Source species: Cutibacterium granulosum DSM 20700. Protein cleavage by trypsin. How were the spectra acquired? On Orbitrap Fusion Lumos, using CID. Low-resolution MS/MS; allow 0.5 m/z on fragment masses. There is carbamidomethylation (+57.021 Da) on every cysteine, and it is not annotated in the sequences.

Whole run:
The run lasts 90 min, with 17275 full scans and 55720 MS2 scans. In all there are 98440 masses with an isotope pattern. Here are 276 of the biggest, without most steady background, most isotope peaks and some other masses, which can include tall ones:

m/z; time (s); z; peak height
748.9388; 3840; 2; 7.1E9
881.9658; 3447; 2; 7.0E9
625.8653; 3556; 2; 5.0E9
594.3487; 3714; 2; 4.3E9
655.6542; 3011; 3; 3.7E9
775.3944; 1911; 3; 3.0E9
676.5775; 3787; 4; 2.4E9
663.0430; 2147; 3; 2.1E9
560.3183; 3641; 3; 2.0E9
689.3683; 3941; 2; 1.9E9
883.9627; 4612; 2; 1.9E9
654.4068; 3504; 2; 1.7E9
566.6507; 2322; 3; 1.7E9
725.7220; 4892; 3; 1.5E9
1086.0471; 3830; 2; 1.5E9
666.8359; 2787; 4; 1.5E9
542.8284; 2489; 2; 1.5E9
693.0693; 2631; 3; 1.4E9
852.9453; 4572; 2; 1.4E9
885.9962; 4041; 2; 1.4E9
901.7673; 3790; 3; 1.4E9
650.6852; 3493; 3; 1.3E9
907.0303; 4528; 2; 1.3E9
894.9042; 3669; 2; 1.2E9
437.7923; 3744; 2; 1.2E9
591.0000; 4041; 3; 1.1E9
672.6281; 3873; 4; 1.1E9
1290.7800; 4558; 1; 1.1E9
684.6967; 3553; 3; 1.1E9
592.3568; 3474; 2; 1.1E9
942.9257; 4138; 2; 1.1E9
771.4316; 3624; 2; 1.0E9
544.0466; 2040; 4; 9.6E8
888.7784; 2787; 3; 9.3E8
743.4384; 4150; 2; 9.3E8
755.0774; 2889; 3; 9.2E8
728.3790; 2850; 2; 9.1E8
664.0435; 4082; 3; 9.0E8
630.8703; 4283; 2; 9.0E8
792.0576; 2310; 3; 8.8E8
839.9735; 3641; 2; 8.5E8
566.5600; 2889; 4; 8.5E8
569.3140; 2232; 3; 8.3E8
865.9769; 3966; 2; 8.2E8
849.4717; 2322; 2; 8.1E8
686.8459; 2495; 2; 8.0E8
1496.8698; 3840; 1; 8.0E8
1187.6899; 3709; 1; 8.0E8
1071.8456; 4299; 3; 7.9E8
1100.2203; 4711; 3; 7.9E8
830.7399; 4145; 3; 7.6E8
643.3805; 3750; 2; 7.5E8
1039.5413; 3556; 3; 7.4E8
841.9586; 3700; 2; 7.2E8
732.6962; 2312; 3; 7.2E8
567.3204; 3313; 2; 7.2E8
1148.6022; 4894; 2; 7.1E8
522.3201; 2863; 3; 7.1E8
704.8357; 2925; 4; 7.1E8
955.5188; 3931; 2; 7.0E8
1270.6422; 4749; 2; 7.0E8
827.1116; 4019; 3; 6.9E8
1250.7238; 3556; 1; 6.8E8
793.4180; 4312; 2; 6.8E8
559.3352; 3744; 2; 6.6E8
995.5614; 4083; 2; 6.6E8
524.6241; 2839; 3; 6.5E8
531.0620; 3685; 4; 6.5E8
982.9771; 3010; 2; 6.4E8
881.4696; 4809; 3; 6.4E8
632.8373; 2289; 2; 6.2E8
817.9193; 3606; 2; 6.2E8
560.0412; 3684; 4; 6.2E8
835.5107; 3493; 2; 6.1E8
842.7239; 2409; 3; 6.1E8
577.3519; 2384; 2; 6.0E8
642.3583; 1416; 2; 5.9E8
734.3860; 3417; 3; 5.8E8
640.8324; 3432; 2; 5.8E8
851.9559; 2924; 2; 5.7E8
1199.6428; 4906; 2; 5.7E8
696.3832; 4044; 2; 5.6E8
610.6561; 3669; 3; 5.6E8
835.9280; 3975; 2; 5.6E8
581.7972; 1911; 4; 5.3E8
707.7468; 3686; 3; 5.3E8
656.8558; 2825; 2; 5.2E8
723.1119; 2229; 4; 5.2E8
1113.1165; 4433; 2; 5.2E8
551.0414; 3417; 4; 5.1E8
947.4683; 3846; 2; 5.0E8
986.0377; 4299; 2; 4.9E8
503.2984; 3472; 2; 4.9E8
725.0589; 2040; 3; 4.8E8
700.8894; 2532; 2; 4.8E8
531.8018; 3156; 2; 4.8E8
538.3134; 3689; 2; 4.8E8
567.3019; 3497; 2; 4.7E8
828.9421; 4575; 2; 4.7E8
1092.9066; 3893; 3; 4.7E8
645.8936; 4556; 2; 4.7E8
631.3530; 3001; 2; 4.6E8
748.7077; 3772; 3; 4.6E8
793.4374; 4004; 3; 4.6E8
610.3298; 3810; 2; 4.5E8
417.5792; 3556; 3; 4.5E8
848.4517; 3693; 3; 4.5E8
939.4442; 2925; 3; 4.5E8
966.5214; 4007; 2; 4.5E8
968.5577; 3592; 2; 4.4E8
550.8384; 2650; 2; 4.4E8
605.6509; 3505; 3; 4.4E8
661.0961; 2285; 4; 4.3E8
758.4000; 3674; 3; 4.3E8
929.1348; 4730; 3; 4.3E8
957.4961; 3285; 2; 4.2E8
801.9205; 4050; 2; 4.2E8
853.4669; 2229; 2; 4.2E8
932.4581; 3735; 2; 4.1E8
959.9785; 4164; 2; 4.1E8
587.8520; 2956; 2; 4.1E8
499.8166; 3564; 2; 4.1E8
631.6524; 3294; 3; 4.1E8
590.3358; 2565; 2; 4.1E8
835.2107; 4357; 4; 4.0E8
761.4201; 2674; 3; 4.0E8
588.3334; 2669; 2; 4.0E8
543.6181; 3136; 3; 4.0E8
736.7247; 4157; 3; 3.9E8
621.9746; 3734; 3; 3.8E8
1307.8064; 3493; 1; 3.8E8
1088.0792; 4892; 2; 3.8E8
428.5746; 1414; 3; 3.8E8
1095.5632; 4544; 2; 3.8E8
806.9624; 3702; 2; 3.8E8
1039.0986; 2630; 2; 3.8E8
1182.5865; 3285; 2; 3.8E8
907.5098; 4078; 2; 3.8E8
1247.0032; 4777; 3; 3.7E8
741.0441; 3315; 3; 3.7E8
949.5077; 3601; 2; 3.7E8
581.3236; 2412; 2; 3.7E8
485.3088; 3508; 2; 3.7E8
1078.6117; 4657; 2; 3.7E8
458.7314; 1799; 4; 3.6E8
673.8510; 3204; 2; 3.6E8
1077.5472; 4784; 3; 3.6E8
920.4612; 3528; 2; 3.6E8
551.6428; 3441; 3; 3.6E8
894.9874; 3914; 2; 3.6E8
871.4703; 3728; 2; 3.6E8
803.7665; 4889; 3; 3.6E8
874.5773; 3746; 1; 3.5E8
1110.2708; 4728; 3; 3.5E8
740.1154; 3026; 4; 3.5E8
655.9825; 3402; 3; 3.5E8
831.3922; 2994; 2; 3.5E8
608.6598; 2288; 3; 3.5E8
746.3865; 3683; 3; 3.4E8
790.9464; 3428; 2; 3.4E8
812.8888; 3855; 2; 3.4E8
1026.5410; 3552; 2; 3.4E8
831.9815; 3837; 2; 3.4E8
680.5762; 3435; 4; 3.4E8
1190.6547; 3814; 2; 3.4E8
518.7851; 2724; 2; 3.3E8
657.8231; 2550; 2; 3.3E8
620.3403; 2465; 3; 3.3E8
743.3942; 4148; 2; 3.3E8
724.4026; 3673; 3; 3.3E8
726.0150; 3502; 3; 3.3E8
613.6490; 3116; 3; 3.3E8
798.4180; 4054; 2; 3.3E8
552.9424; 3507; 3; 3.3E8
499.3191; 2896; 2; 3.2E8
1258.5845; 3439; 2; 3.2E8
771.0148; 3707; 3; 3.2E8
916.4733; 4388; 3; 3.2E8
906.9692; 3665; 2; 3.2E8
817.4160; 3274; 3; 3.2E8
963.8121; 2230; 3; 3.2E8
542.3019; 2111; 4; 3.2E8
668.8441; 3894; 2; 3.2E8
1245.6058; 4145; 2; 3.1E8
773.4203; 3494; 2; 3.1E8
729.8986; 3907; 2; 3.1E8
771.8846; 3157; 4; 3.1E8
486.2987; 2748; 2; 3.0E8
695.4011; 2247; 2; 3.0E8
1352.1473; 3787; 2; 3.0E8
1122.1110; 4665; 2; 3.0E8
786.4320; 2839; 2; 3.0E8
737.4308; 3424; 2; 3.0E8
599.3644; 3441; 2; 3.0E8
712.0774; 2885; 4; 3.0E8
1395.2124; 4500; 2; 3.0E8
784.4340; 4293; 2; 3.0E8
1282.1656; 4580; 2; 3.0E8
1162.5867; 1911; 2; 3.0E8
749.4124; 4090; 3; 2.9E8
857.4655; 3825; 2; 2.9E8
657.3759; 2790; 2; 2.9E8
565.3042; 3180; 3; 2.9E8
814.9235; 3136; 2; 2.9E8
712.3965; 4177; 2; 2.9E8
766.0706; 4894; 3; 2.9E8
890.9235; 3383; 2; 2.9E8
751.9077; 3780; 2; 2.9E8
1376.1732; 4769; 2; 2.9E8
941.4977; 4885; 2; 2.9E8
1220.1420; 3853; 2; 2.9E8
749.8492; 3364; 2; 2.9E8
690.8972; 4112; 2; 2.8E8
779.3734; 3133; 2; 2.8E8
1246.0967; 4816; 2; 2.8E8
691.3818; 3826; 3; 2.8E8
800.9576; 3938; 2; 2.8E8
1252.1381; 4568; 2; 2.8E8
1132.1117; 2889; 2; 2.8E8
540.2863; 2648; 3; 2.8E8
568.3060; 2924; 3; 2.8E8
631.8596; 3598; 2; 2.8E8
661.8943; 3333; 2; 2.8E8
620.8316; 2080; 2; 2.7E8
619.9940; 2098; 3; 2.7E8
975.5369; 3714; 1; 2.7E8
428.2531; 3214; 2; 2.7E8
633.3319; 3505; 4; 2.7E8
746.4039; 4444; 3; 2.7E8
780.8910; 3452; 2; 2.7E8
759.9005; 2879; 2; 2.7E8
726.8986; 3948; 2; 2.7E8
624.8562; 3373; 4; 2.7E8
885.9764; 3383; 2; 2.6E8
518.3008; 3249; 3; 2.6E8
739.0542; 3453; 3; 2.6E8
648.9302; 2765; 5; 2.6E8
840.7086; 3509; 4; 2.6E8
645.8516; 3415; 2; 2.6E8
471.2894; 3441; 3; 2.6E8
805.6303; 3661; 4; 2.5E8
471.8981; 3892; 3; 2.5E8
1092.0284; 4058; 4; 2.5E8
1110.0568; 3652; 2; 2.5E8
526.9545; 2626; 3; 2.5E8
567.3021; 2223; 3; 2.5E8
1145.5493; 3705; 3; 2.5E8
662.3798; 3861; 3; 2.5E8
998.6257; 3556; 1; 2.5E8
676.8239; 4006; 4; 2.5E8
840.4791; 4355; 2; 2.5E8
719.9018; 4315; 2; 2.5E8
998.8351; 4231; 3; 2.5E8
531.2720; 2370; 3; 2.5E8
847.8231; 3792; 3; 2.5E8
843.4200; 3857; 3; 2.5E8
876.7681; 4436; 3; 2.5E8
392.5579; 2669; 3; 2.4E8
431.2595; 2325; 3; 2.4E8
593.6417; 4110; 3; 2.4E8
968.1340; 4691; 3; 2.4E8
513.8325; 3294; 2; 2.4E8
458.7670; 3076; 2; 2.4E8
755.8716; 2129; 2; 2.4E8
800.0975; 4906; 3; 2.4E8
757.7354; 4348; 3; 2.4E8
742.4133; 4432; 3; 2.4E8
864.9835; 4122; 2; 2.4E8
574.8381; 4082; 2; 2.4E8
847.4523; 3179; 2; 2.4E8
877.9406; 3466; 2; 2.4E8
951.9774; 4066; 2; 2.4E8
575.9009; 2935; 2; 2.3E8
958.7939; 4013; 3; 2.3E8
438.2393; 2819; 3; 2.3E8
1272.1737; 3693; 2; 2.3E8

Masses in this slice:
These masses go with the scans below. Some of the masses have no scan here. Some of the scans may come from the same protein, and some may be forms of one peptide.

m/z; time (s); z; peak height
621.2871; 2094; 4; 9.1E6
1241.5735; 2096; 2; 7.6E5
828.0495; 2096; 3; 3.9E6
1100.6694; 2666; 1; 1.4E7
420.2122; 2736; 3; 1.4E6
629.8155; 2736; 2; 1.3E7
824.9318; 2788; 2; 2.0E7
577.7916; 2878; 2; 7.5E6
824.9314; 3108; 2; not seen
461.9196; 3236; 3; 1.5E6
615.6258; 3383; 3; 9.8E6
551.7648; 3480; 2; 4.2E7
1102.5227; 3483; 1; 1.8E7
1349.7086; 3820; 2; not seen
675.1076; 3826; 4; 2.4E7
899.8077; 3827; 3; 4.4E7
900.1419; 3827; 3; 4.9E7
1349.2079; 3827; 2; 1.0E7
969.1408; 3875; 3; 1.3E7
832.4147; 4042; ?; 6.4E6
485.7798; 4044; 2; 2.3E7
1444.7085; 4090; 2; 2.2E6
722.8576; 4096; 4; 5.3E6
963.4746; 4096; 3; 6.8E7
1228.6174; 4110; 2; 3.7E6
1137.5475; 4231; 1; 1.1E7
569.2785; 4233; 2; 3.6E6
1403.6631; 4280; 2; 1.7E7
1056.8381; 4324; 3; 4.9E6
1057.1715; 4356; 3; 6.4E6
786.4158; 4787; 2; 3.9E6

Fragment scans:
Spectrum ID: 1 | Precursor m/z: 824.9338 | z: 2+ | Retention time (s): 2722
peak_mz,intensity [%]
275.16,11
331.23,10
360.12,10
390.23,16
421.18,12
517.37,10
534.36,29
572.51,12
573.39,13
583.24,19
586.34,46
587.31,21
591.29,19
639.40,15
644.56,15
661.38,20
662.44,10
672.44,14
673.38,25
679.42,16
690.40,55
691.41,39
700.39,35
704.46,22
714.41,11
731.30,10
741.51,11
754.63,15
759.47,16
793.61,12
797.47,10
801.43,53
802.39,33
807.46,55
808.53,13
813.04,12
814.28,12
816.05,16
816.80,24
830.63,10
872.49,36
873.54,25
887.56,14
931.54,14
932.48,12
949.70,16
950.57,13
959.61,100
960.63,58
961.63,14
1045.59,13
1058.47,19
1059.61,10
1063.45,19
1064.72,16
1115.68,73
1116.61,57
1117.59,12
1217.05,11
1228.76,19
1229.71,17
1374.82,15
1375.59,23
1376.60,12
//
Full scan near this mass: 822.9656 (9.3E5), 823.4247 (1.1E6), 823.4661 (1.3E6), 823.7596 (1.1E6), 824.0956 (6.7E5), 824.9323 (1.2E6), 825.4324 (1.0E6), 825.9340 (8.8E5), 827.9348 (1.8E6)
Top candidate: TGVYLGVSATNPVN[Deamidated]GAK (very strong)
From: Leucine--tRNA ligase (leuS, A0A9X5LUF7)
Annotated peaks: 275.16: y3, 390.23: y4, 421.18: b4, 534.36: b5, 573.39: b6-H2O, 586.34: y6, 587.31: y6 isotope, 591.29: b6, 672.44: b7-H2O, 690.40: b7, 700.39: y7, 759.47: b8-H2O, 801.43: y8, 802.39: y8 isotope, 816.05: precursor-H2O++, 872.49: y9, 873.54: y9 isotope, 931.54: b10-H2O, 959.61: y10, 960.63: y10 isotope, 1045.59: b11-H2O, 1058.47: y11, 1059.61: y11 isotope, 1063.45: b11, 1115.68: y12, 1116.61: y12 isotope, 1228.76: y13, 1229.71: y13 isotope

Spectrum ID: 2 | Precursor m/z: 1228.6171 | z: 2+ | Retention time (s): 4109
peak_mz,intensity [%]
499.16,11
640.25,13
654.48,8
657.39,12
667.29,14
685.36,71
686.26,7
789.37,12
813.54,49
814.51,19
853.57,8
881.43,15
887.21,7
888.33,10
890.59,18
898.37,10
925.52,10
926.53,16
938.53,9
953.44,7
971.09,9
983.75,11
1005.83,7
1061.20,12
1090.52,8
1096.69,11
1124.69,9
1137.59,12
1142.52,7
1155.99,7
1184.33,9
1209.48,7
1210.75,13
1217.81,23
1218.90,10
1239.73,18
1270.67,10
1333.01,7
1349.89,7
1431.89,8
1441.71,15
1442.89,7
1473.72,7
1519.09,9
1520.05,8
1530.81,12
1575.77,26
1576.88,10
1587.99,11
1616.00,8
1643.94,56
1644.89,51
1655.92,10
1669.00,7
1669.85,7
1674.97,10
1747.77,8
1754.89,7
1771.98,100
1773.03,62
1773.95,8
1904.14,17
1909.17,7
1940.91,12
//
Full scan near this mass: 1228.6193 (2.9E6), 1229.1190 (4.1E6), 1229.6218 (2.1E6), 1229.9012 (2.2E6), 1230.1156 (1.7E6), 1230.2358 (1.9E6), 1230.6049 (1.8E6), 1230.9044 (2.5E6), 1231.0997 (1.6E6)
Top candidate: GYDVLHPVGWDSFGLPAENAAIK (very strong)
From: Leucine--tRNA ligase (leuS, A0A9X5LUF7)
Annotated peaks: 657.39: a6, 667.29: b6-H2O or y13++, 685.36: b6, 686.26: b6 isotope, 813.54: y8, 814.51: y8 isotope, 853.57: a8, 881.43: b8, 926.53: y9, 938.53: b9, 971.09: b18++, 983.75: y10, 1061.20: y20++, 1096.69: a10, 1124.69: b10, 1217.81: y12, 1218.90: y12 isotope, 1239.73: b11, 1473.72: b13, 1530.81: b14, 1575.77: y15, 1576.88: y15 isotope, 1616.00: a15, 1643.94: b15, 1644.89: b15 isotope, 1674.97: y16, 1754.89: y17-NH3, 1771.98: y17, 1773.03: y17 isotope, 1909.17: y18, 1940.91: b18

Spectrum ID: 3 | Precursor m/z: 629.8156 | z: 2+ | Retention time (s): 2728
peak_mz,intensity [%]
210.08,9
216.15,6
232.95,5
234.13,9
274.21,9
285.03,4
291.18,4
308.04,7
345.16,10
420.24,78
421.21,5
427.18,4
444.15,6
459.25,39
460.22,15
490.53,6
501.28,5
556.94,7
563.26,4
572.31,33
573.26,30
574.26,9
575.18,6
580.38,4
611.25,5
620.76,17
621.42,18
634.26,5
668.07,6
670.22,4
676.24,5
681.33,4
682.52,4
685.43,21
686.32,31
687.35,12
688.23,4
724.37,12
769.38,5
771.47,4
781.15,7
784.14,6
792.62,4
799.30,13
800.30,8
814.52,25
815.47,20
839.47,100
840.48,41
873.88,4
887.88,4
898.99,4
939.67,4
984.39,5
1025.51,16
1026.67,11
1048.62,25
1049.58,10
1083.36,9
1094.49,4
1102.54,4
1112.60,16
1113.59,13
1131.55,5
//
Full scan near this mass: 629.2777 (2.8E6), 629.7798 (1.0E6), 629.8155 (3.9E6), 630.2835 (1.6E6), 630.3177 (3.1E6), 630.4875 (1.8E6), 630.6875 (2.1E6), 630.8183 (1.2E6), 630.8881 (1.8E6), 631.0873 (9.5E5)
Top candidate: RYGISFDWSK (very strong)
From: Leucine--tRNA ligase (leuS, A0A9X5LUF7)
Annotated peaks: 216.15: y2-H2O, 234.13: y2, 420.24: y3, 421.21: y3 isotope, 620.76: precursor-H2O++, 724.37: b6, 769.38: y6, 839.47: b7, 840.48: b7 isotope, 1025.51: b8, 1026.67: b8 isotope, 1094.49: b9-H2O, 1102.54: y9, 1112.60: b9, 1113.59: b9 isotope

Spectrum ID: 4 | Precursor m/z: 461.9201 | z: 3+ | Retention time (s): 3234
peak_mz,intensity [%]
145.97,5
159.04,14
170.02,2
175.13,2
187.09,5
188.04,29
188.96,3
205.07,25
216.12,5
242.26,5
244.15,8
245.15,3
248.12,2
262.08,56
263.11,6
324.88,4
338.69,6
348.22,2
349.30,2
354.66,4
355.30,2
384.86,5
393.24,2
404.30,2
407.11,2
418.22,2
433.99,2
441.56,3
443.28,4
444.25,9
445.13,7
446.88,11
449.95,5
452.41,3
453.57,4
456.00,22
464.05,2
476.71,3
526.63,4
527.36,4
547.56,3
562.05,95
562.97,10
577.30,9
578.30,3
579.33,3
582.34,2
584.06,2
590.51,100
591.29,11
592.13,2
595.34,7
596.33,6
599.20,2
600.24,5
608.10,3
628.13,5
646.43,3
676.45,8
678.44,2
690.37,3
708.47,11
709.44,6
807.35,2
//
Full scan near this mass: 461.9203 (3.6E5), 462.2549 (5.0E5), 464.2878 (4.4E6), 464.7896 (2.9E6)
Top candidate: LKGYDVLHPVGW (very strong)
From: Leucine--tRNA ligase (leuS, A0A9X5LUF7)
Annotated peaks: 159.04: imm W, 187.09: y1-H2O, 188.04: y1-NH3, 205.07: y1, 242.26: b2, 244.15: y2-H2O, 262.08: y2, 338.69: b6++, 404.30: y7++, 444.25: b4-H2O, 456.00: precursor-H2O+++, 562.05: b10++, 577.30: b5, 578.30: b5 isotope, 590.51: b11++, 595.34: y5, 676.45: b6, 708.47: y6, 709.44: y6 isotope

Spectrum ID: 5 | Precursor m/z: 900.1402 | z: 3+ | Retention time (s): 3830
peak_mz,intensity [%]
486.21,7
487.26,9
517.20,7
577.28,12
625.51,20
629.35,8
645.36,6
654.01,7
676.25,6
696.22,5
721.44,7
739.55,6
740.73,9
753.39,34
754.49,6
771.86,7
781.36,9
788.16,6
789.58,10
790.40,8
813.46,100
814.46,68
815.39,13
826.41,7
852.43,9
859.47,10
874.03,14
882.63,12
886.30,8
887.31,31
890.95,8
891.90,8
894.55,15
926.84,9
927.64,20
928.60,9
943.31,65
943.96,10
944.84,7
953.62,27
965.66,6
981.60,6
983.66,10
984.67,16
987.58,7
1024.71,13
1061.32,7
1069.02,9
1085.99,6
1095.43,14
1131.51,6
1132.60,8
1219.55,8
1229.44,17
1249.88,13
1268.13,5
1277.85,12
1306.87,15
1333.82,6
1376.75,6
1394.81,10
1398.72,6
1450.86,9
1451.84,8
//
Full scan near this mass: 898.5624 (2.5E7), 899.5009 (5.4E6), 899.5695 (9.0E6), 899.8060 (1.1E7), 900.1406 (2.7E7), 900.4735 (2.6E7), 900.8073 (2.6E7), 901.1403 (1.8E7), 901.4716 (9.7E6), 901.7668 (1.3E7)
Top candidate: LKGYDVLHPVGWDSFGLPAEN[Deamidated]AAIK (moderate); alternatively LKGYDVLHPVGWDSFGLPAENAAIK selected as M+1 (very weak)
From: Leucine--tRNA ligase (leuS, A0A9X5LUF7)
Annotated peaks, taking the likeliest candidate: 577.28: b5, 629.35: b17+++ or y6-NH3, 789.58: b7, 887.31: y17++, 894.55: precursor-H2O+++, 927.64: y9, 928.60: y9 isotope, 943.31: b17++, 984.67: y10, 1229.44: y23++, 1333.82: y13

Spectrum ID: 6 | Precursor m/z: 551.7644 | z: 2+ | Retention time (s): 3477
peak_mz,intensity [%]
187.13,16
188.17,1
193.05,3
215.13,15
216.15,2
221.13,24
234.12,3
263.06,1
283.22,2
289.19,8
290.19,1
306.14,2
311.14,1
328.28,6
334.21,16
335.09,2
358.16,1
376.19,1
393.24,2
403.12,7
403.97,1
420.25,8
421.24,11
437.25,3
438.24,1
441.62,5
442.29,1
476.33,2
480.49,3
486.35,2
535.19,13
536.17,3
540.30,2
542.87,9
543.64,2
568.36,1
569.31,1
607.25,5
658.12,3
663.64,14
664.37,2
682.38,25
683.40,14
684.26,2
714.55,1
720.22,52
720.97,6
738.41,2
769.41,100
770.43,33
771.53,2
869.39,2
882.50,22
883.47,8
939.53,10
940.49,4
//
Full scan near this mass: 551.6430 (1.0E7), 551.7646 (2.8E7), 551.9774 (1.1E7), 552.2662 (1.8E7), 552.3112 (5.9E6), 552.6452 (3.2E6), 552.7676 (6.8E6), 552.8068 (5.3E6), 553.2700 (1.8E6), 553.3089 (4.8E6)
Relative to scan 3, the neutral mass is about 156.10 Da lighter. The peaks in common include scan 3's y2, y3 and y6. Shifted by that mass: scan 3's b6 to 568.36 (b5 here), b7 to 683.40 (b6 here), b8 to 869.39 (b7 here).
Top candidate: YGISFDWSK (very strong)
From: Leucine--tRNA ligase (leuS, A0A9X5LUF7)
Annotated peaks: 193.05: a2, 221.13: b2, 234.12: y2, 306.14: a3, 334.21: b3, 393.24: a4, 420.25: y3, 421.24: b4, 535.19: y4, 536.17: y4 isotope, 540.30: a5, 542.87: precursor-H2O++, 568.36: b5, 664.37: y5-H2O, 682.38: y5, 683.40: b6, 684.26: b6 isotope, 769.41: y6, 770.43: y6 isotope, 869.39: b7, 882.50: y7, 883.47: y7 isotope, 939.53: y8, 940.49: y8 isotope

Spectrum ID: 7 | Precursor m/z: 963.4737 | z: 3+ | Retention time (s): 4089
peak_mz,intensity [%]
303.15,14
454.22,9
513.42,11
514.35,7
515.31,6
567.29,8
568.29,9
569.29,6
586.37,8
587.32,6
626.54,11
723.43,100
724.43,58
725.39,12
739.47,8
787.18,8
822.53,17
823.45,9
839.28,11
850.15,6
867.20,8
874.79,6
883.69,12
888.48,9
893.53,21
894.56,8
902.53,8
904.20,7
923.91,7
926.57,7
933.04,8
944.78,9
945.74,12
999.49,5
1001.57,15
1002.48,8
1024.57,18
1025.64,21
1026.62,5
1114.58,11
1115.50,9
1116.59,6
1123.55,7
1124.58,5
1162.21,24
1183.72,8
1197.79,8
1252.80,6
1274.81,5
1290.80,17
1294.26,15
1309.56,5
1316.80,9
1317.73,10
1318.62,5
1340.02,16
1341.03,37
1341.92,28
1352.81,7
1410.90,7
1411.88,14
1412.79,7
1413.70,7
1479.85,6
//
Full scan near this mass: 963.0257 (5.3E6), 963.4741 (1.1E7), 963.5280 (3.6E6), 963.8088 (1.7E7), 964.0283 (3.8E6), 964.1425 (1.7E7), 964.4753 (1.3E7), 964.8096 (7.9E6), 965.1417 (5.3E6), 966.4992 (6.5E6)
Top candidate: IPVWAGDYVLSDYGTGAVMAVPAHDQR (very strong)
From: Leucine--tRNA ligase (leuS, A0A9X5LUF7)
Annotated peaks: 303.15: y2, 567.29: b5, 626.54: y12++ or y5, 723.43: y6, 724.43: y6 isotope, 739.47: b7, 787.18: y15++, 822.53: y7, 823.45: y7 isotope, 883.69: b17++, 893.53: y8, 894.56: y8 isotope, 902.53: b8, 933.04: b18++, 944.78: y18++, 1001.57: b9, 1002.48: b9 isotope, 1024.57: y9, 1114.58: b10, 1115.50: b10 isotope, 1123.55: y10, 1124.58: y10 isotope, 1183.72: b11-H2O, 1316.80: b12, 1340.02: y25++, 1352.81: y13, 1479.85: b13

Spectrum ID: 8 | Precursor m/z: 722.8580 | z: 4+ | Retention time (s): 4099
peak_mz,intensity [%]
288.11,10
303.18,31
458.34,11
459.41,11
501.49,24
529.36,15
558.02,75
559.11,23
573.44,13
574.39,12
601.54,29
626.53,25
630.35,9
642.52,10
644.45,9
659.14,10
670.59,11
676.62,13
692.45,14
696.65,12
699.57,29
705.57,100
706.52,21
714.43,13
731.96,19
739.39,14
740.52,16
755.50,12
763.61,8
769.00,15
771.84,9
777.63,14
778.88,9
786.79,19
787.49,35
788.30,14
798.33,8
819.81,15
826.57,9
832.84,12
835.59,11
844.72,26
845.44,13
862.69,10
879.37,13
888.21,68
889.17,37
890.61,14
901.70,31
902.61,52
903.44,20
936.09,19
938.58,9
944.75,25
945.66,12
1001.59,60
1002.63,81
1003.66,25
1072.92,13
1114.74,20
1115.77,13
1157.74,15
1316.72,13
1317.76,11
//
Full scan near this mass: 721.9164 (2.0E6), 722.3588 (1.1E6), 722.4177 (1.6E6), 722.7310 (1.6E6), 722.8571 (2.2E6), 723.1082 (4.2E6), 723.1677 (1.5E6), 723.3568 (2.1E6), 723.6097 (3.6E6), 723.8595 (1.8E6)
Same neutral mass as scan 7, at another charge and at about the same time. Recurring here: scan 7's b8, b9, b10, b12, y2 and y18++.
Top candidate: IPVWAGDYVLSDYGTGAVMAVPAHDQR (strong)
From: Leucine--tRNA ligase (leuS, A0A9X5LUF7)
Annotated peaks: 303.18: y2, 626.53: y5 or y12++, 630.35: y18+++, 696.65: y14-H2O++, 705.57: y14++, 740.52: b13++, 769.00: b14++, 819.81: b15++, 844.72: y16++, 888.21: y17++, 902.61: b8, 903.44: b8 isotope, 944.75: y18++, 1001.59: b9, 1114.74: b10, 1115.77: b10 isotope, 1316.72: b12, 1317.76: b12 isotope

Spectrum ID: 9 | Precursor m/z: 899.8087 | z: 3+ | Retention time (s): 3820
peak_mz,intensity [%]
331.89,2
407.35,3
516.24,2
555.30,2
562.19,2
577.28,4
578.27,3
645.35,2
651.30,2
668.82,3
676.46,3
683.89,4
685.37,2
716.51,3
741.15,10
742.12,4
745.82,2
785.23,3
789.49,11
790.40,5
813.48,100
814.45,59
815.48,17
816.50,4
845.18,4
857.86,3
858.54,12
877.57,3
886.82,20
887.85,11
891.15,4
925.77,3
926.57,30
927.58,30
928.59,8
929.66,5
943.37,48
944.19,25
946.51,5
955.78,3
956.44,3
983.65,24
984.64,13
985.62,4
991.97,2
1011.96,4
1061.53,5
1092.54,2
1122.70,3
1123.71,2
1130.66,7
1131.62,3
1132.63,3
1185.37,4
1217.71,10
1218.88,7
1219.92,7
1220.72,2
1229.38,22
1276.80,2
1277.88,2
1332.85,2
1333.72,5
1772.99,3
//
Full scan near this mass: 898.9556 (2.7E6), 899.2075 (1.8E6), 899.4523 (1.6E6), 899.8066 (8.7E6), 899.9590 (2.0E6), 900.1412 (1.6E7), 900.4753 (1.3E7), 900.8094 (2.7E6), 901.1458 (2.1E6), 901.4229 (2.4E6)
Compared with scan 2, the neutral mass is about 241.18 Da heavier. The peaks in common include that scan's y8, y10 and y12. Shifted by that mass: scan 2's b8 to 1122.70 (b10 here).
Top candidate: LKGYDVLHPVGWDSFGLPAENAAIK (very strong)
From: Leucine--tRNA ligase (leuS, A0A9X5LUF7)
Annotated peaks: 407.35: y8++, 516.24: y5, 577.28: b5, 645.35: y6, 676.46: b6, 716.51: y7, 741.15: b13++, 789.49: b7, 790.40: b7 isotope, 813.48: y8, 814.45: y8 isotope, 886.82: y17++ or b16++, 926.57: y9 or b8, 943.37: b17++, 983.65: y10, 984.64: y10 isotope, 1122.70: b10, 1123.71: b10 isotope, 1130.66: y11, 1131.62: y11 isotope, 1217.71: y12, 1218.88: y12 isotope, 1332.85: y13

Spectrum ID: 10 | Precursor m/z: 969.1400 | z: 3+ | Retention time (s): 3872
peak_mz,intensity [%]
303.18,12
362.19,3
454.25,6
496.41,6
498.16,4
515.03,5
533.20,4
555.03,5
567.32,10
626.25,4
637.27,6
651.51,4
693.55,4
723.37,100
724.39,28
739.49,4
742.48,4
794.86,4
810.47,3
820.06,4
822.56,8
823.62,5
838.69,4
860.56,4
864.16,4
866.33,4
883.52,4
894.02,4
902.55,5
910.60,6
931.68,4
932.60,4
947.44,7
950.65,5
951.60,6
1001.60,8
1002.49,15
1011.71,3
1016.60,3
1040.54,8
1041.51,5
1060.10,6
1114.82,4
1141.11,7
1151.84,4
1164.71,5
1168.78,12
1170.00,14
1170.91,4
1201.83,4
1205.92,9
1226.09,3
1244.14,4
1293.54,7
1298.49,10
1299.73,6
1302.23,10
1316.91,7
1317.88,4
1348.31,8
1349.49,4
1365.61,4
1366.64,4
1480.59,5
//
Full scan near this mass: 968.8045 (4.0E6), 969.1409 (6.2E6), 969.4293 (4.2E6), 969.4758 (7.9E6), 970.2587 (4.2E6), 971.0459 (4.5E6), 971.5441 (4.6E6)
Top candidate: IPVWAGDYVLSDYGTGAVM[Oxidation]AVPAHDQR selected as M+1 (very strong)
From: Leucine--tRNA ligase (leuS, A0A9X5LUF7)
Annotated peaks: 303.18: y2, 496.41: b4, 567.32: b5, 626.25: y5, 723.37: y6, 724.39: y6 isotope, 739.49: b7, 794.86: y15++, 822.56: y7, 823.62: y7 isotope, 883.52: b17++, 902.55: b8, 1001.60: b9, 1040.54: y9, 1041.51: y9 isotope, 1114.82: b10, 1141.11: y21++, 1170.00: y22++, 1201.83: b11, 1244.14: b24++, 1298.49: y24++, 1316.91: b12, 1317.88: b12 isotope

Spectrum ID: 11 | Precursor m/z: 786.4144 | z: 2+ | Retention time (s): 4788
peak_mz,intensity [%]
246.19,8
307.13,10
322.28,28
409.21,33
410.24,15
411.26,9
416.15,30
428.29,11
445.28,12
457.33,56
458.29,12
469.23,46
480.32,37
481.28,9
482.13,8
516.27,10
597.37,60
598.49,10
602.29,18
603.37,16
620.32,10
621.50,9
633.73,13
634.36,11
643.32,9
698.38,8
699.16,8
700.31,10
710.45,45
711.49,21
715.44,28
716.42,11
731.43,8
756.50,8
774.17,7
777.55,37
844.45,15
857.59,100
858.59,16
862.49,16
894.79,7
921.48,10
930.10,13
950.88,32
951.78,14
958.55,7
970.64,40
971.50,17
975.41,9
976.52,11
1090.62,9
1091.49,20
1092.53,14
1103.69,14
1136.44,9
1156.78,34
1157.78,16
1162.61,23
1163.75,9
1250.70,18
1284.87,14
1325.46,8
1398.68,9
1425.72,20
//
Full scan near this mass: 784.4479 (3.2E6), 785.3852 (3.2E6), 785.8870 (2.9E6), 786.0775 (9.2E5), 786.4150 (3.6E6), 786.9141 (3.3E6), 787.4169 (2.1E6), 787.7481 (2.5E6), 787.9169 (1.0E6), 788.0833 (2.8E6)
Top candidate: WTQWLFLQFFR (very strong)
From: Leucine--tRNA ligase (leuS, A0A9X5LUF7)
Annotated peaks: 322.28: y2, 416.15: b3, 469.23: y3, 597.37: y4, 598.49: y4 isotope, 602.29: b4, 698.38: b5-NH3, 710.45: y5, 711.49: y5 isotope, 715.44: b5, 716.42: b5 isotope, 777.55: precursor-H2O++, 844.45: b6-H2O, 857.59: y6, 858.59: y6 isotope, 862.49: b6, 958.55: b7-NH3, 970.64: y7, 971.50: y7 isotope, 1103.69: b8, 1156.78: y8, 1157.78: y8 isotope, 1250.70: b9, 1284.87: y9

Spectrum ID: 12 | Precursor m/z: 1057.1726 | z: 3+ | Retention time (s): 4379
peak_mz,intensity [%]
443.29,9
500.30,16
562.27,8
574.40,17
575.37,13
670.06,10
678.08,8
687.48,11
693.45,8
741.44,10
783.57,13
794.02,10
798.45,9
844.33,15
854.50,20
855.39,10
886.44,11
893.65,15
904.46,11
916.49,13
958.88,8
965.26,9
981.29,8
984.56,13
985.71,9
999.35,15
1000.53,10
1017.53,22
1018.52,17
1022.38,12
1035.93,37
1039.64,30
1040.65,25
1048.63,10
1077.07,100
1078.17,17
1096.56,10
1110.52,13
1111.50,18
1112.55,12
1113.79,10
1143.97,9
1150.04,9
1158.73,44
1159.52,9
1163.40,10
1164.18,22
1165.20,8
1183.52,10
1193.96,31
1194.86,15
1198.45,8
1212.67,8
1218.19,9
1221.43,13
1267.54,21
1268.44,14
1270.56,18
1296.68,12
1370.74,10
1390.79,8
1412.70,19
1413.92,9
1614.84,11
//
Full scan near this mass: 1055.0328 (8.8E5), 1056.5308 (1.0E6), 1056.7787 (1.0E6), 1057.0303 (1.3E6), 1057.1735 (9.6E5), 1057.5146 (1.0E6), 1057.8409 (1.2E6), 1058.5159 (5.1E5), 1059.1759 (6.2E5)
Top candidate: YLLDMFAYPSGDLHMGHAEAFAIGDVTAR selected as M+1 (weak)
From: Leucine--tRNA ligase (leuS, A0A9X5LUF7), if the peptide is right
Annotated peaks: 783.57: b6, 854.50: b7, 855.39: b7 isotope, 984.56: y19++, 1017.53: b8, 1018.52: b8 isotope, 1096.56: b9-H2O, 1110.52: b20++, 1183.52: b10-H2O, 1193.96: y23++, 1267.54: y24++ or b23-H2O++

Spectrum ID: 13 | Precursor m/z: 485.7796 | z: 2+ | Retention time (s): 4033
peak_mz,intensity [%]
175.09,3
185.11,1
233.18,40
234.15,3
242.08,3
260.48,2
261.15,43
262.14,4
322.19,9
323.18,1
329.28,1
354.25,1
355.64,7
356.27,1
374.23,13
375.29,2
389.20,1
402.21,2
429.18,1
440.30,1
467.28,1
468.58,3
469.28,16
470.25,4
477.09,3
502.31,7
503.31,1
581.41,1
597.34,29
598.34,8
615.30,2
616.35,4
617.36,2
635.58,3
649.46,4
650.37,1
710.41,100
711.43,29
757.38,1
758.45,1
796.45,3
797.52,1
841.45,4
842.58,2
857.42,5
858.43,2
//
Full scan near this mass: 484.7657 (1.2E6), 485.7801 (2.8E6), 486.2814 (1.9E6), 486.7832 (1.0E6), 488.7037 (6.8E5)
Compared with scan 11, this peptide measures about 601.27 Da lighter. Recurring here: that scan's y2, y3, y4, y5 and y6. Moved by the same mass: that scan's b6 to 261.15 (b2 here), b8 to 502.31 (b4 here), b9 to 649.46 (b5 here).
Top candidate: LFLQFFR (very strong)
From: Leucine--tRNA ligase (leuS, A0A9X5LUF7)
Annotated peaks: 175.09: y1, 233.18: a2, 261.15: b2, 322.19: y2, 355.64: y5++, 374.23: b3, 375.29: b3 isotope, 469.28: y3, 470.25: y3 isotope, 502.31: b4, 503.31: b4 isotope, 597.34: y4, 598.34: y4 isotope, 649.46: b5, 650.37: b5 isotope, 710.41: y5, 711.43: y5 isotope, 796.45: b6, 797.52: b6 isotope, 857.42: y6, 858.43: y6 isotope

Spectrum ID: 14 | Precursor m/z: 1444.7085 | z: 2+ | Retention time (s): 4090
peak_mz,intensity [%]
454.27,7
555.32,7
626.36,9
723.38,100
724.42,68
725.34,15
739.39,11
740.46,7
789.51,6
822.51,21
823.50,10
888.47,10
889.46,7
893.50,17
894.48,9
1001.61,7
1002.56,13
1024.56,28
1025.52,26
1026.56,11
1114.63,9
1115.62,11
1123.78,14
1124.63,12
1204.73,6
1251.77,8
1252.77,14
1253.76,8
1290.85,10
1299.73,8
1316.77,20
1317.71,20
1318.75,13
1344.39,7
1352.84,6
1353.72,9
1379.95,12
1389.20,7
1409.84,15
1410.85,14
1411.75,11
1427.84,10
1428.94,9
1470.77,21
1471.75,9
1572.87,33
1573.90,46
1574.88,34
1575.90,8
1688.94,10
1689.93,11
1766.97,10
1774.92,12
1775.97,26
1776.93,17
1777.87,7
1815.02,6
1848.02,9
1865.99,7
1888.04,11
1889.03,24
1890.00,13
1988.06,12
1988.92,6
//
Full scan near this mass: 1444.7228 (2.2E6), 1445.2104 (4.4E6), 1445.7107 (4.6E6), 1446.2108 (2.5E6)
Same neutral mass as scan 8, in a different charge state and at about the same time. Shared peaks include that scan's b9, b10 and b12.
Top candidate: IPVWAGDYVLSDYGTGAVMAVPAHDQR (very strong)
From: Leucine--tRNA ligase (leuS, A0A9X5LUF7)
Annotated peaks: 555.32: y4, 626.36: y5, 723.38: y6, 739.39: b7, 822.51: y7, 823.50: y7 isotope, 893.50: y8, 894.48: y8 isotope, 1001.61: b9, 1024.56: y9, 1114.63: b10, 1123.78: y10, 1124.63: y10 isotope, 1251.77: y12, 1299.73: b12-NH3, 1316.77: b12, 1317.71: b12 isotope, 1352.84: y13, 1409.84: y14, 1410.85: y14 isotope, 1572.87: y15, 1774.92: y17, 1888.04: y18

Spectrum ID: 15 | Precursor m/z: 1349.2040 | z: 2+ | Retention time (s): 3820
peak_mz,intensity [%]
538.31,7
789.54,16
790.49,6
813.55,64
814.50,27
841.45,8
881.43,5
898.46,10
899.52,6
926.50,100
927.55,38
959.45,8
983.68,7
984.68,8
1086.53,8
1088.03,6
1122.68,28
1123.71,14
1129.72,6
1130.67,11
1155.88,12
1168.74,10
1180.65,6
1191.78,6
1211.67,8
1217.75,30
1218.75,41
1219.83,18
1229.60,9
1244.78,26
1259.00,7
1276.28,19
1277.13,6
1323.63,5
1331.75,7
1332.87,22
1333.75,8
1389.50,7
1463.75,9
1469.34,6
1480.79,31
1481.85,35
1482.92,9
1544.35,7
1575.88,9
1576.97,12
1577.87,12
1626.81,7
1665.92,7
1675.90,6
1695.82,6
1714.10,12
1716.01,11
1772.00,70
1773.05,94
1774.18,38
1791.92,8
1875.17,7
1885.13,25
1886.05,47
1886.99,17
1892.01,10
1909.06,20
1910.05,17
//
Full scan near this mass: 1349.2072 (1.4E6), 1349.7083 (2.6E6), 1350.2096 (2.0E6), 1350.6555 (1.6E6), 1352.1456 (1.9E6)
The same neutral mass as scan 9, at another charge and at about the same time. Recurring here: that scan's b7, b10, y8, y10, y11, y12 and y13.
Top candidate: LKGYDVLHPVGWDSFGLPAENAAIK (strong)
From: Leucine--tRNA ligase (leuS, A0A9X5LUF7)
Annotated peaks: 789.54: b7, 790.49: b7 isotope, 813.55: y8, 814.50: y8 isotope, 926.50: b8 or y9, 983.68: y10, 1122.68: b10, 1123.71: b10 isotope, 1130.67: y11, 1217.75: y12, 1276.28: b24++, 1332.87: y13, 1333.75: y13 isotope, 1463.75: b13-NH3, 1480.79: b13, 1481.85: b13 isotope, 1575.88: y15, 1772.00: y17, 1773.05: y17 isotope, 1885.13: b17, 1892.01: y18-NH3, 1909.06: y18, 1910.05: y18 isotope

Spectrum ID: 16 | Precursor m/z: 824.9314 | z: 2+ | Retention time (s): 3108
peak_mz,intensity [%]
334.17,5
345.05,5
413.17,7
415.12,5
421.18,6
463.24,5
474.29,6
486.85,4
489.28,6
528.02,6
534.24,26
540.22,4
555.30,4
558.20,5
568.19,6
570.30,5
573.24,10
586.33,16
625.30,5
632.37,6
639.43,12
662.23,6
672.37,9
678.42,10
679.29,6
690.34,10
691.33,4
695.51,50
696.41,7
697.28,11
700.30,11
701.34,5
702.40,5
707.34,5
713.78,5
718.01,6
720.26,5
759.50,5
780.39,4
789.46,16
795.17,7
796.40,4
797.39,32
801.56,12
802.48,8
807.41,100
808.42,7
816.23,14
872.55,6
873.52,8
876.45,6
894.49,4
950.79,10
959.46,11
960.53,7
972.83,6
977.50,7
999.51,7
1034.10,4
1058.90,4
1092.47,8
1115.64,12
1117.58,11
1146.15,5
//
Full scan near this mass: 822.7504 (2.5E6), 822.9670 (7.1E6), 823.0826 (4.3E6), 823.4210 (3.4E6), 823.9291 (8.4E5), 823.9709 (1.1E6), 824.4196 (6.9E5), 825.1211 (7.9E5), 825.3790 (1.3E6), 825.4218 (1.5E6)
The same precursor as scan 1, but 6 min later. Recurring here: that scan's b5, b7, y6, y7, y8, y9, y10 and y12.
Top candidate: TGVYLGVSATNPVN[Deamidated]GAK (strong)
From: Leucine--tRNA ligase (leuS, A0A9X5LUF7)
Annotated peaks: 421.18: b4, 489.28: y5, 534.24: b5, 573.24: b6-H2O, 586.33: y6, 672.37: b7-H2O, 690.34: b7, 691.33: b7 isotope, 700.30: y7, 701.34: y7 isotope, 801.56: y8, 802.48: y8 isotope, 816.23: precursor-H2O++, 872.55: y9, 959.46: y10, 960.53: y10 isotope, 1115.64: y12

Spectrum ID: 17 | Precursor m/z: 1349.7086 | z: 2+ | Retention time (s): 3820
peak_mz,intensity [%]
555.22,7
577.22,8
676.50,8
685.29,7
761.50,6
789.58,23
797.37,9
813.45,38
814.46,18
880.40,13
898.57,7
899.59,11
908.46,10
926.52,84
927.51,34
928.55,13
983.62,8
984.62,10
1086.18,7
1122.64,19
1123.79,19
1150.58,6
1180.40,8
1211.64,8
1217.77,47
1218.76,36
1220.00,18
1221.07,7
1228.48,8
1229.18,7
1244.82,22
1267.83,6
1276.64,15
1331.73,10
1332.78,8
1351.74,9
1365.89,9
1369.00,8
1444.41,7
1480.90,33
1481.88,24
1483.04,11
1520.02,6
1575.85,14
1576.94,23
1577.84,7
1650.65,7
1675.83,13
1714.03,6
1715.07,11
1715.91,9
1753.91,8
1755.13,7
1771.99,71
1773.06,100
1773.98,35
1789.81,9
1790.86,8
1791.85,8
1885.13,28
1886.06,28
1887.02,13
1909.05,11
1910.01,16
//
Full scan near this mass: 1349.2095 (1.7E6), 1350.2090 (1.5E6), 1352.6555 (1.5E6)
Compared with scan 9, this peptide measures about 1.00 Da heavier. Shared peaks include scan 9's b5, b6, b7 and b10.
Top candidate: LKGYDVLHPVGWDSFGLPAEN[Deamidated]AAIK (strong)
From: Leucine--tRNA ligase (leuS, A0A9X5LUF7)
Annotated peaks: 577.22: b5, 676.50: b6, 761.50: a7, 789.58: b7, 797.37: y8-NH3, 898.57: a8, 908.46: b8-H2O, 926.52: b8, 984.62: y10, 1122.64: b10, 1218.76: y12, 1229.18: y23++, 1365.89: b12, 1480.90: b13, 1481.88: b13 isotope, 1520.02: y14, 1576.94: y15, 1577.84: y15 isotope, 1675.83: y16, 1715.07: b15, 1715.91: b15 isotope, 1753.91: b16-H2O, 1771.99: b16, 1773.06: y17, 1773.98: y17 isotope, 1885.13: b17, 1886.06: b17 isotope, 1910.01: y18

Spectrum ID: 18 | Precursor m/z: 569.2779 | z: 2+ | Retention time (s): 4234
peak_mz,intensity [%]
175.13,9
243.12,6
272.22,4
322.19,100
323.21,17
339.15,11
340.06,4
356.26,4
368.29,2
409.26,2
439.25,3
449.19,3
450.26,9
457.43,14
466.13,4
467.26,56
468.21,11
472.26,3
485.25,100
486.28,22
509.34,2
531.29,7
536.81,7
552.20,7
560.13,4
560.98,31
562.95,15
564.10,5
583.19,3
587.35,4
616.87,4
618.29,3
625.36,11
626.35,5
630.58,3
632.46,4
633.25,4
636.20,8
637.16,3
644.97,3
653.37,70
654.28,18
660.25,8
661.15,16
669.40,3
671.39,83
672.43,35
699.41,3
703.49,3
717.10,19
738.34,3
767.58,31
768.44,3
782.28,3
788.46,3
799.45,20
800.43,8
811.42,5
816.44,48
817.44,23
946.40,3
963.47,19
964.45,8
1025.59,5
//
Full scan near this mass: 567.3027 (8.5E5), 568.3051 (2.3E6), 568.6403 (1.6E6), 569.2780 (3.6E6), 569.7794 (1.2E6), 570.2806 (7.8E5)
Top candidate: [Gln->pyro-Glu]-QLNQWYFR (very strong)
From: Leucine--tRNA ligase (leuS, A0A9X5LUF7)
Annotated peaks: 175.13: y1, 322.19: y2, 339.15: b3, 439.25: a4, 449.19: b4-H2O, 450.26: b4-NH3, 457.43: y6++, 467.26: b4, 485.25: y3, 486.28: y3 isotope, 625.36: a5, 653.37: b5, 654.28: b5 isotope, 671.39: y4, 672.43: y4 isotope, 799.45: y5, 800.43: y5 isotope, 816.44: b6, 817.44: b6 isotope, 946.40: b7-NH3, 963.47: b7, 964.45: b7 isotope

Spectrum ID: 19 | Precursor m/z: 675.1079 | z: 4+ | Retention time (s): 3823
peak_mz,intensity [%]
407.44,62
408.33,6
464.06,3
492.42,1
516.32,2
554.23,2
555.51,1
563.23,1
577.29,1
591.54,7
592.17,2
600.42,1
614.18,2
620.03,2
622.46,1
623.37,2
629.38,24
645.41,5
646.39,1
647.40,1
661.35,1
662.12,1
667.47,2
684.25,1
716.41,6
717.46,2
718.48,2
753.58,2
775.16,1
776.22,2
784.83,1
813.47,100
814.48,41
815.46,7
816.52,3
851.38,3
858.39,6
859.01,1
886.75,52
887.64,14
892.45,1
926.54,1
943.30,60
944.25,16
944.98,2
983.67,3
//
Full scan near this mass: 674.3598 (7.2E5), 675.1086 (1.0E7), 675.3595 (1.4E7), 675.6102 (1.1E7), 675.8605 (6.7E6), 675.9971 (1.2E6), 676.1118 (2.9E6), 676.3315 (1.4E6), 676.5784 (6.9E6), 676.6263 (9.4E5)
The same neutral mass as scan 9, at another charge and at about the same time. The peaks in common include scan 9's b17++, y6, y7, y8, y8++ and y10.
Top candidate: LKGYDVLHPVGWDSFGLPAENAAIK (strong)
From: Leucine--tRNA ligase (leuS, A0A9X5LUF7)
Annotated peaks: 407.44: y8++, 629.38: b17+++, 645.41: y6, 646.39: y6 isotope, 716.41: y7, 717.46: y7 isotope, 813.47: y8, 814.48: y8 isotope, 886.75: y17++ or b16++, 943.30: b17++, 983.67: y10

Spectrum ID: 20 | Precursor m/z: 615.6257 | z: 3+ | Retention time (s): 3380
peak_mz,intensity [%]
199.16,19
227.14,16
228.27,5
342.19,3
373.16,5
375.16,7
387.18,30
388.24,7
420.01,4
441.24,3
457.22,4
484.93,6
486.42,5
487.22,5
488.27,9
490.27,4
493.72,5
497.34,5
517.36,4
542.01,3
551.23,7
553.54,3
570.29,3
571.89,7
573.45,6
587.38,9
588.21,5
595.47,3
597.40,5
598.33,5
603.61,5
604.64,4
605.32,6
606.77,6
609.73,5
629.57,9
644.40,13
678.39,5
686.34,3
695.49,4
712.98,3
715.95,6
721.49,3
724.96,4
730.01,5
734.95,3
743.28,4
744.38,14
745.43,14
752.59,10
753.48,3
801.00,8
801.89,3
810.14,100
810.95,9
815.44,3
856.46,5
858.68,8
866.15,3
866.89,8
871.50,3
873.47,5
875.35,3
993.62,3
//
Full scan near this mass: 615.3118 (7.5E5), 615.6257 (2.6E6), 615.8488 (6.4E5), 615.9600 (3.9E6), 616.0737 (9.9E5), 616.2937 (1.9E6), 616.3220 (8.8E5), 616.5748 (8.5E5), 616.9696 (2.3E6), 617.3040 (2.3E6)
Top candidate: LLDDMDRLEGNWPDR (very strong)
From: Leucine--tRNA ligase (leuS, A0A9X5LUF7)
Annotated peaks: 199.16: a2, 227.14: b2, 342.19: b3, 387.18: y3, 388.24: y3 isotope, 457.22: b4, 493.72: y8++, 570.29: b5-H2O, 629.57: y10++, 730.01: b12++, 744.38: y6, 752.59: y12++, 810.14: y13++, 866.89: y14++, 873.47: y7

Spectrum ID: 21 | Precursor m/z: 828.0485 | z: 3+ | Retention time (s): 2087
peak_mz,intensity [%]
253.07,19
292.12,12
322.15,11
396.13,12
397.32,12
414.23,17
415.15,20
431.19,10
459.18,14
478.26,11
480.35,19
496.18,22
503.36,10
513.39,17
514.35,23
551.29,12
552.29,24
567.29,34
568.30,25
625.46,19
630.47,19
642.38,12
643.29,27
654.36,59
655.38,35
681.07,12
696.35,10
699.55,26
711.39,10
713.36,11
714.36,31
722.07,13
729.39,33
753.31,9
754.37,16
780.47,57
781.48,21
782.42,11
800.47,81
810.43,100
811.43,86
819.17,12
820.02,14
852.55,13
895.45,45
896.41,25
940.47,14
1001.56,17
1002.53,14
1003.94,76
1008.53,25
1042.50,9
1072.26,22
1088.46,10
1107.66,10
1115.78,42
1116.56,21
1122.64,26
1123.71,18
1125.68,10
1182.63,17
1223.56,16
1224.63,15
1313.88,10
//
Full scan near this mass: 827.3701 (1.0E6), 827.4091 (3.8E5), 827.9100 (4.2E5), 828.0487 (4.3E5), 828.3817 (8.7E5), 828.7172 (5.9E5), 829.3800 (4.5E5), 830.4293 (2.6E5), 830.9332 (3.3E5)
Top candidate: HDSHPAQWTYHNIDTQAASFR (very strong)
From: Leucine--tRNA ligase (leuS, A0A9X5LUF7)
Annotated peaks: 253.07: b2, 322.15: y2, 459.18: b4-H2O, 480.35: y4, 551.29: y5, 630.47: y11++, 681.07: b11++, 780.47: y7, 781.48: y7 isotope, 895.45: y8, 896.41: y8 isotope, 1003.94: y17++, 1008.53: y9, 1042.50: b9-H2O, 1072.26: y18++ or b19-H2O++, 1115.78: y19++, 1122.64: y10, 1123.71: y10 isotope, 1223.56: b10, 1224.63: b10 isotope

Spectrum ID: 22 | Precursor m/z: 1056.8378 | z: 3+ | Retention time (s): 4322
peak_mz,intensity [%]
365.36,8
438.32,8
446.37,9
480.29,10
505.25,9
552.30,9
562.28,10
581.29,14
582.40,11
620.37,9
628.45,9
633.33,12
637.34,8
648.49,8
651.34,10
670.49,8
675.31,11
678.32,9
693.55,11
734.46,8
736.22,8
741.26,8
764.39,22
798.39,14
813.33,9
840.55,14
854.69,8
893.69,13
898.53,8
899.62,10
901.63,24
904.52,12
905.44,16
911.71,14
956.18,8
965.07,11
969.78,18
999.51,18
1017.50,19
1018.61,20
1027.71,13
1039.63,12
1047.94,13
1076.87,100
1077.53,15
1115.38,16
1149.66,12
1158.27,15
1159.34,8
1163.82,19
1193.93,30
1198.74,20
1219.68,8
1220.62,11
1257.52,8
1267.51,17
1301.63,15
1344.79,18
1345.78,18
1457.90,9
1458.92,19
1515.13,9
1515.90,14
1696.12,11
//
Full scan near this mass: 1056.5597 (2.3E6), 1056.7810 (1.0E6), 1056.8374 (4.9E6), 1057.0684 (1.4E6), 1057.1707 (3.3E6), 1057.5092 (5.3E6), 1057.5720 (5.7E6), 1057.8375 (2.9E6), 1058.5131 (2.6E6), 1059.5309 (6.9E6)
Top candidate: YLLDMFAYPSGDLHMGHAEAFAIGDVTAR (strong)
From: Leucine--tRNA ligase (leuS, A0A9X5LUF7)
Annotated peaks: 446.37: y4, 505.25: b4, 670.49: y13-H2O++, 898.53: y17++, 956.18: y18++, 965.07: y27+++, 999.51: b8-H2O, 1017.50: b8, 1076.87: y21++, 1149.66: y11, 1158.27: y22++, 1193.93: y23++, 1219.68: b22++, 1220.62: y12

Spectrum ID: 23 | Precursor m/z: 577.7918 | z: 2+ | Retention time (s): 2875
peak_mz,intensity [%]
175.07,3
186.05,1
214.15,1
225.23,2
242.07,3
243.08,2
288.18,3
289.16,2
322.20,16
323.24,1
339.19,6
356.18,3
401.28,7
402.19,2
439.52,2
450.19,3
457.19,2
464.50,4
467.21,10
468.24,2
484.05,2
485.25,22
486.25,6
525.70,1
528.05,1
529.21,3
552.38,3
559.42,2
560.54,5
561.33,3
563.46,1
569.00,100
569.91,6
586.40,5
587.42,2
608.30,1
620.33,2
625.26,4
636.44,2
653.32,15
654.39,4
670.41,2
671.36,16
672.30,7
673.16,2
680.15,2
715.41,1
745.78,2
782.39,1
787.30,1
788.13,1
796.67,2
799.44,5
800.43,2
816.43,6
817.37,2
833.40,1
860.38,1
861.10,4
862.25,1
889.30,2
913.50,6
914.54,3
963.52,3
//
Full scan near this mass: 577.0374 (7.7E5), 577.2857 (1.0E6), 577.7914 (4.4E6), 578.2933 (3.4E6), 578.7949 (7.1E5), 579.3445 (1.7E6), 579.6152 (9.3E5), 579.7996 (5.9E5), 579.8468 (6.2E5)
Compared with scan 18, the neutral mass is about 17.03 Da heavier. Recurring here: scan 18's y1, y2, y3, y4 and y5. Moved by the same mass: that scan's b3 to 356.18, b5 to 670.41.
Top candidate: QLNQWYFR (very strong)
From: Leucine--tRNA ligase (leuS, A0A9X5LUF7)
Annotated peaks: 175.07: y1, 242.07: b2, 322.20: y2, 339.19: b3-NH3, 356.18: b3, 467.21: b4-NH3 or y3-H2O, 485.25: y3, 486.25: y3 isotope, 569.00: precursor-H2O++, 653.32: b5-NH3, 670.41: b5, 671.36: y4, 672.30: y4 isotope, 799.44: y5, 800.43: y5 isotope, 816.43: b6-NH3, 817.37: b6-NH3 isotope, 913.50: y6, 914.54: y6 isotope, 963.52: b7-NH3

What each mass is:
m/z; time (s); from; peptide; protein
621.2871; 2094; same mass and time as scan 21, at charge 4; HDSHPAQWTYHNIDTQAASFR; leuS
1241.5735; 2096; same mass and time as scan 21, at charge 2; HDSHPAQWTYHNIDTQAASFR; leuS
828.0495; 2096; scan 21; HDSHPAQWTYHNIDTQAASFR; leuS
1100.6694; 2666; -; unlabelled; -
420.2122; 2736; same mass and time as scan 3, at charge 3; RYGISFDWSK; leuS
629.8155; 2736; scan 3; RYGISFDWSK; leuS
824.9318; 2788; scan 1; TGVYLGVSATNPVN[Deamidated]GAK; leuS
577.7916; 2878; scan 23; QLNQWYFR; leuS
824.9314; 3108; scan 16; TGVYLGVSATNPVN[Deamidated]GAK; leuS
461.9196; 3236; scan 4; LKGYDVLHPVGW; leuS
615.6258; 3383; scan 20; LLDDMDRLEGNWPDR; leuS
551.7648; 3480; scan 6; YGISFDWSK; leuS
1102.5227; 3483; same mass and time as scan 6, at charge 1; YGISFDWSK; leuS
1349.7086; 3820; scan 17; LKGYDVLHPVGWDSFGLPAEN[Deamidated]AAIK; leuS
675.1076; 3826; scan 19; LKGYDVLHPVGWDSFGLPAENAAIK; leuS
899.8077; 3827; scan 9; LKGYDVLHPVGWDSFGLPAENAAIK; leuS
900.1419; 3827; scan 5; LKGYDVLHPVGWDSFGLPAEN[Deamidated]AAIK (uncertain); leuS
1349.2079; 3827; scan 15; LKGYDVLHPVGWDSFGLPAENAAIK; leuS
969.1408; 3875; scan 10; IPVWAGDYVLSDYGTGAVM[Oxidation]AVPAHDQR selected as M+1; leuS
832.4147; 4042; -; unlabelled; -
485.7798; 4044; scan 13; LFLQFFR; leuS
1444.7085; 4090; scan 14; IPVWAGDYVLSDYGTGAVMAVPAHDQR; leuS
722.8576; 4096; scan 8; IPVWAGDYVLSDYGTGAVMAVPAHDQR; leuS
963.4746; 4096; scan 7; IPVWAGDYVLSDYGTGAVMAVPAHDQR; leuS
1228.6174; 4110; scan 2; GYDVLHPVGWDSFGLPAENAAIK; leuS
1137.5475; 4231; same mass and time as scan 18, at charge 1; [Gln->pyro-Glu]-QLNQWYFR; leuS
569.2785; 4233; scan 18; [Gln->pyro-Glu]-QLNQWYFR; leuS
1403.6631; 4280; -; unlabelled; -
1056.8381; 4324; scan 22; YLLDMFAYPSGDLHMGHAEAFAIGDVTAR; leuS
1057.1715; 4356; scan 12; YLLDMFAYPSGDLHMGHAEAFAIGDVTAR selected as M+1 (uncertain); leuS, if the peptide is right
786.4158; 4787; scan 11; WTQWLFLQFFR; leuS

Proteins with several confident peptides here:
- Scans 1, 2, 3, 4, 5, 6, 7, 8, 9, 10, 11, 13, 14, 15, 16, 17, 18, 19, 20, 21, 22 and 23: 13 peptides of Leucine--tRNA ligase (leuS, A0A9X5LUF7). These scans cover residues 43-71, 75-130, 142-152, 194-201, 209-223 and 311-354 of its 827 residues. Scan 12 may belong here too.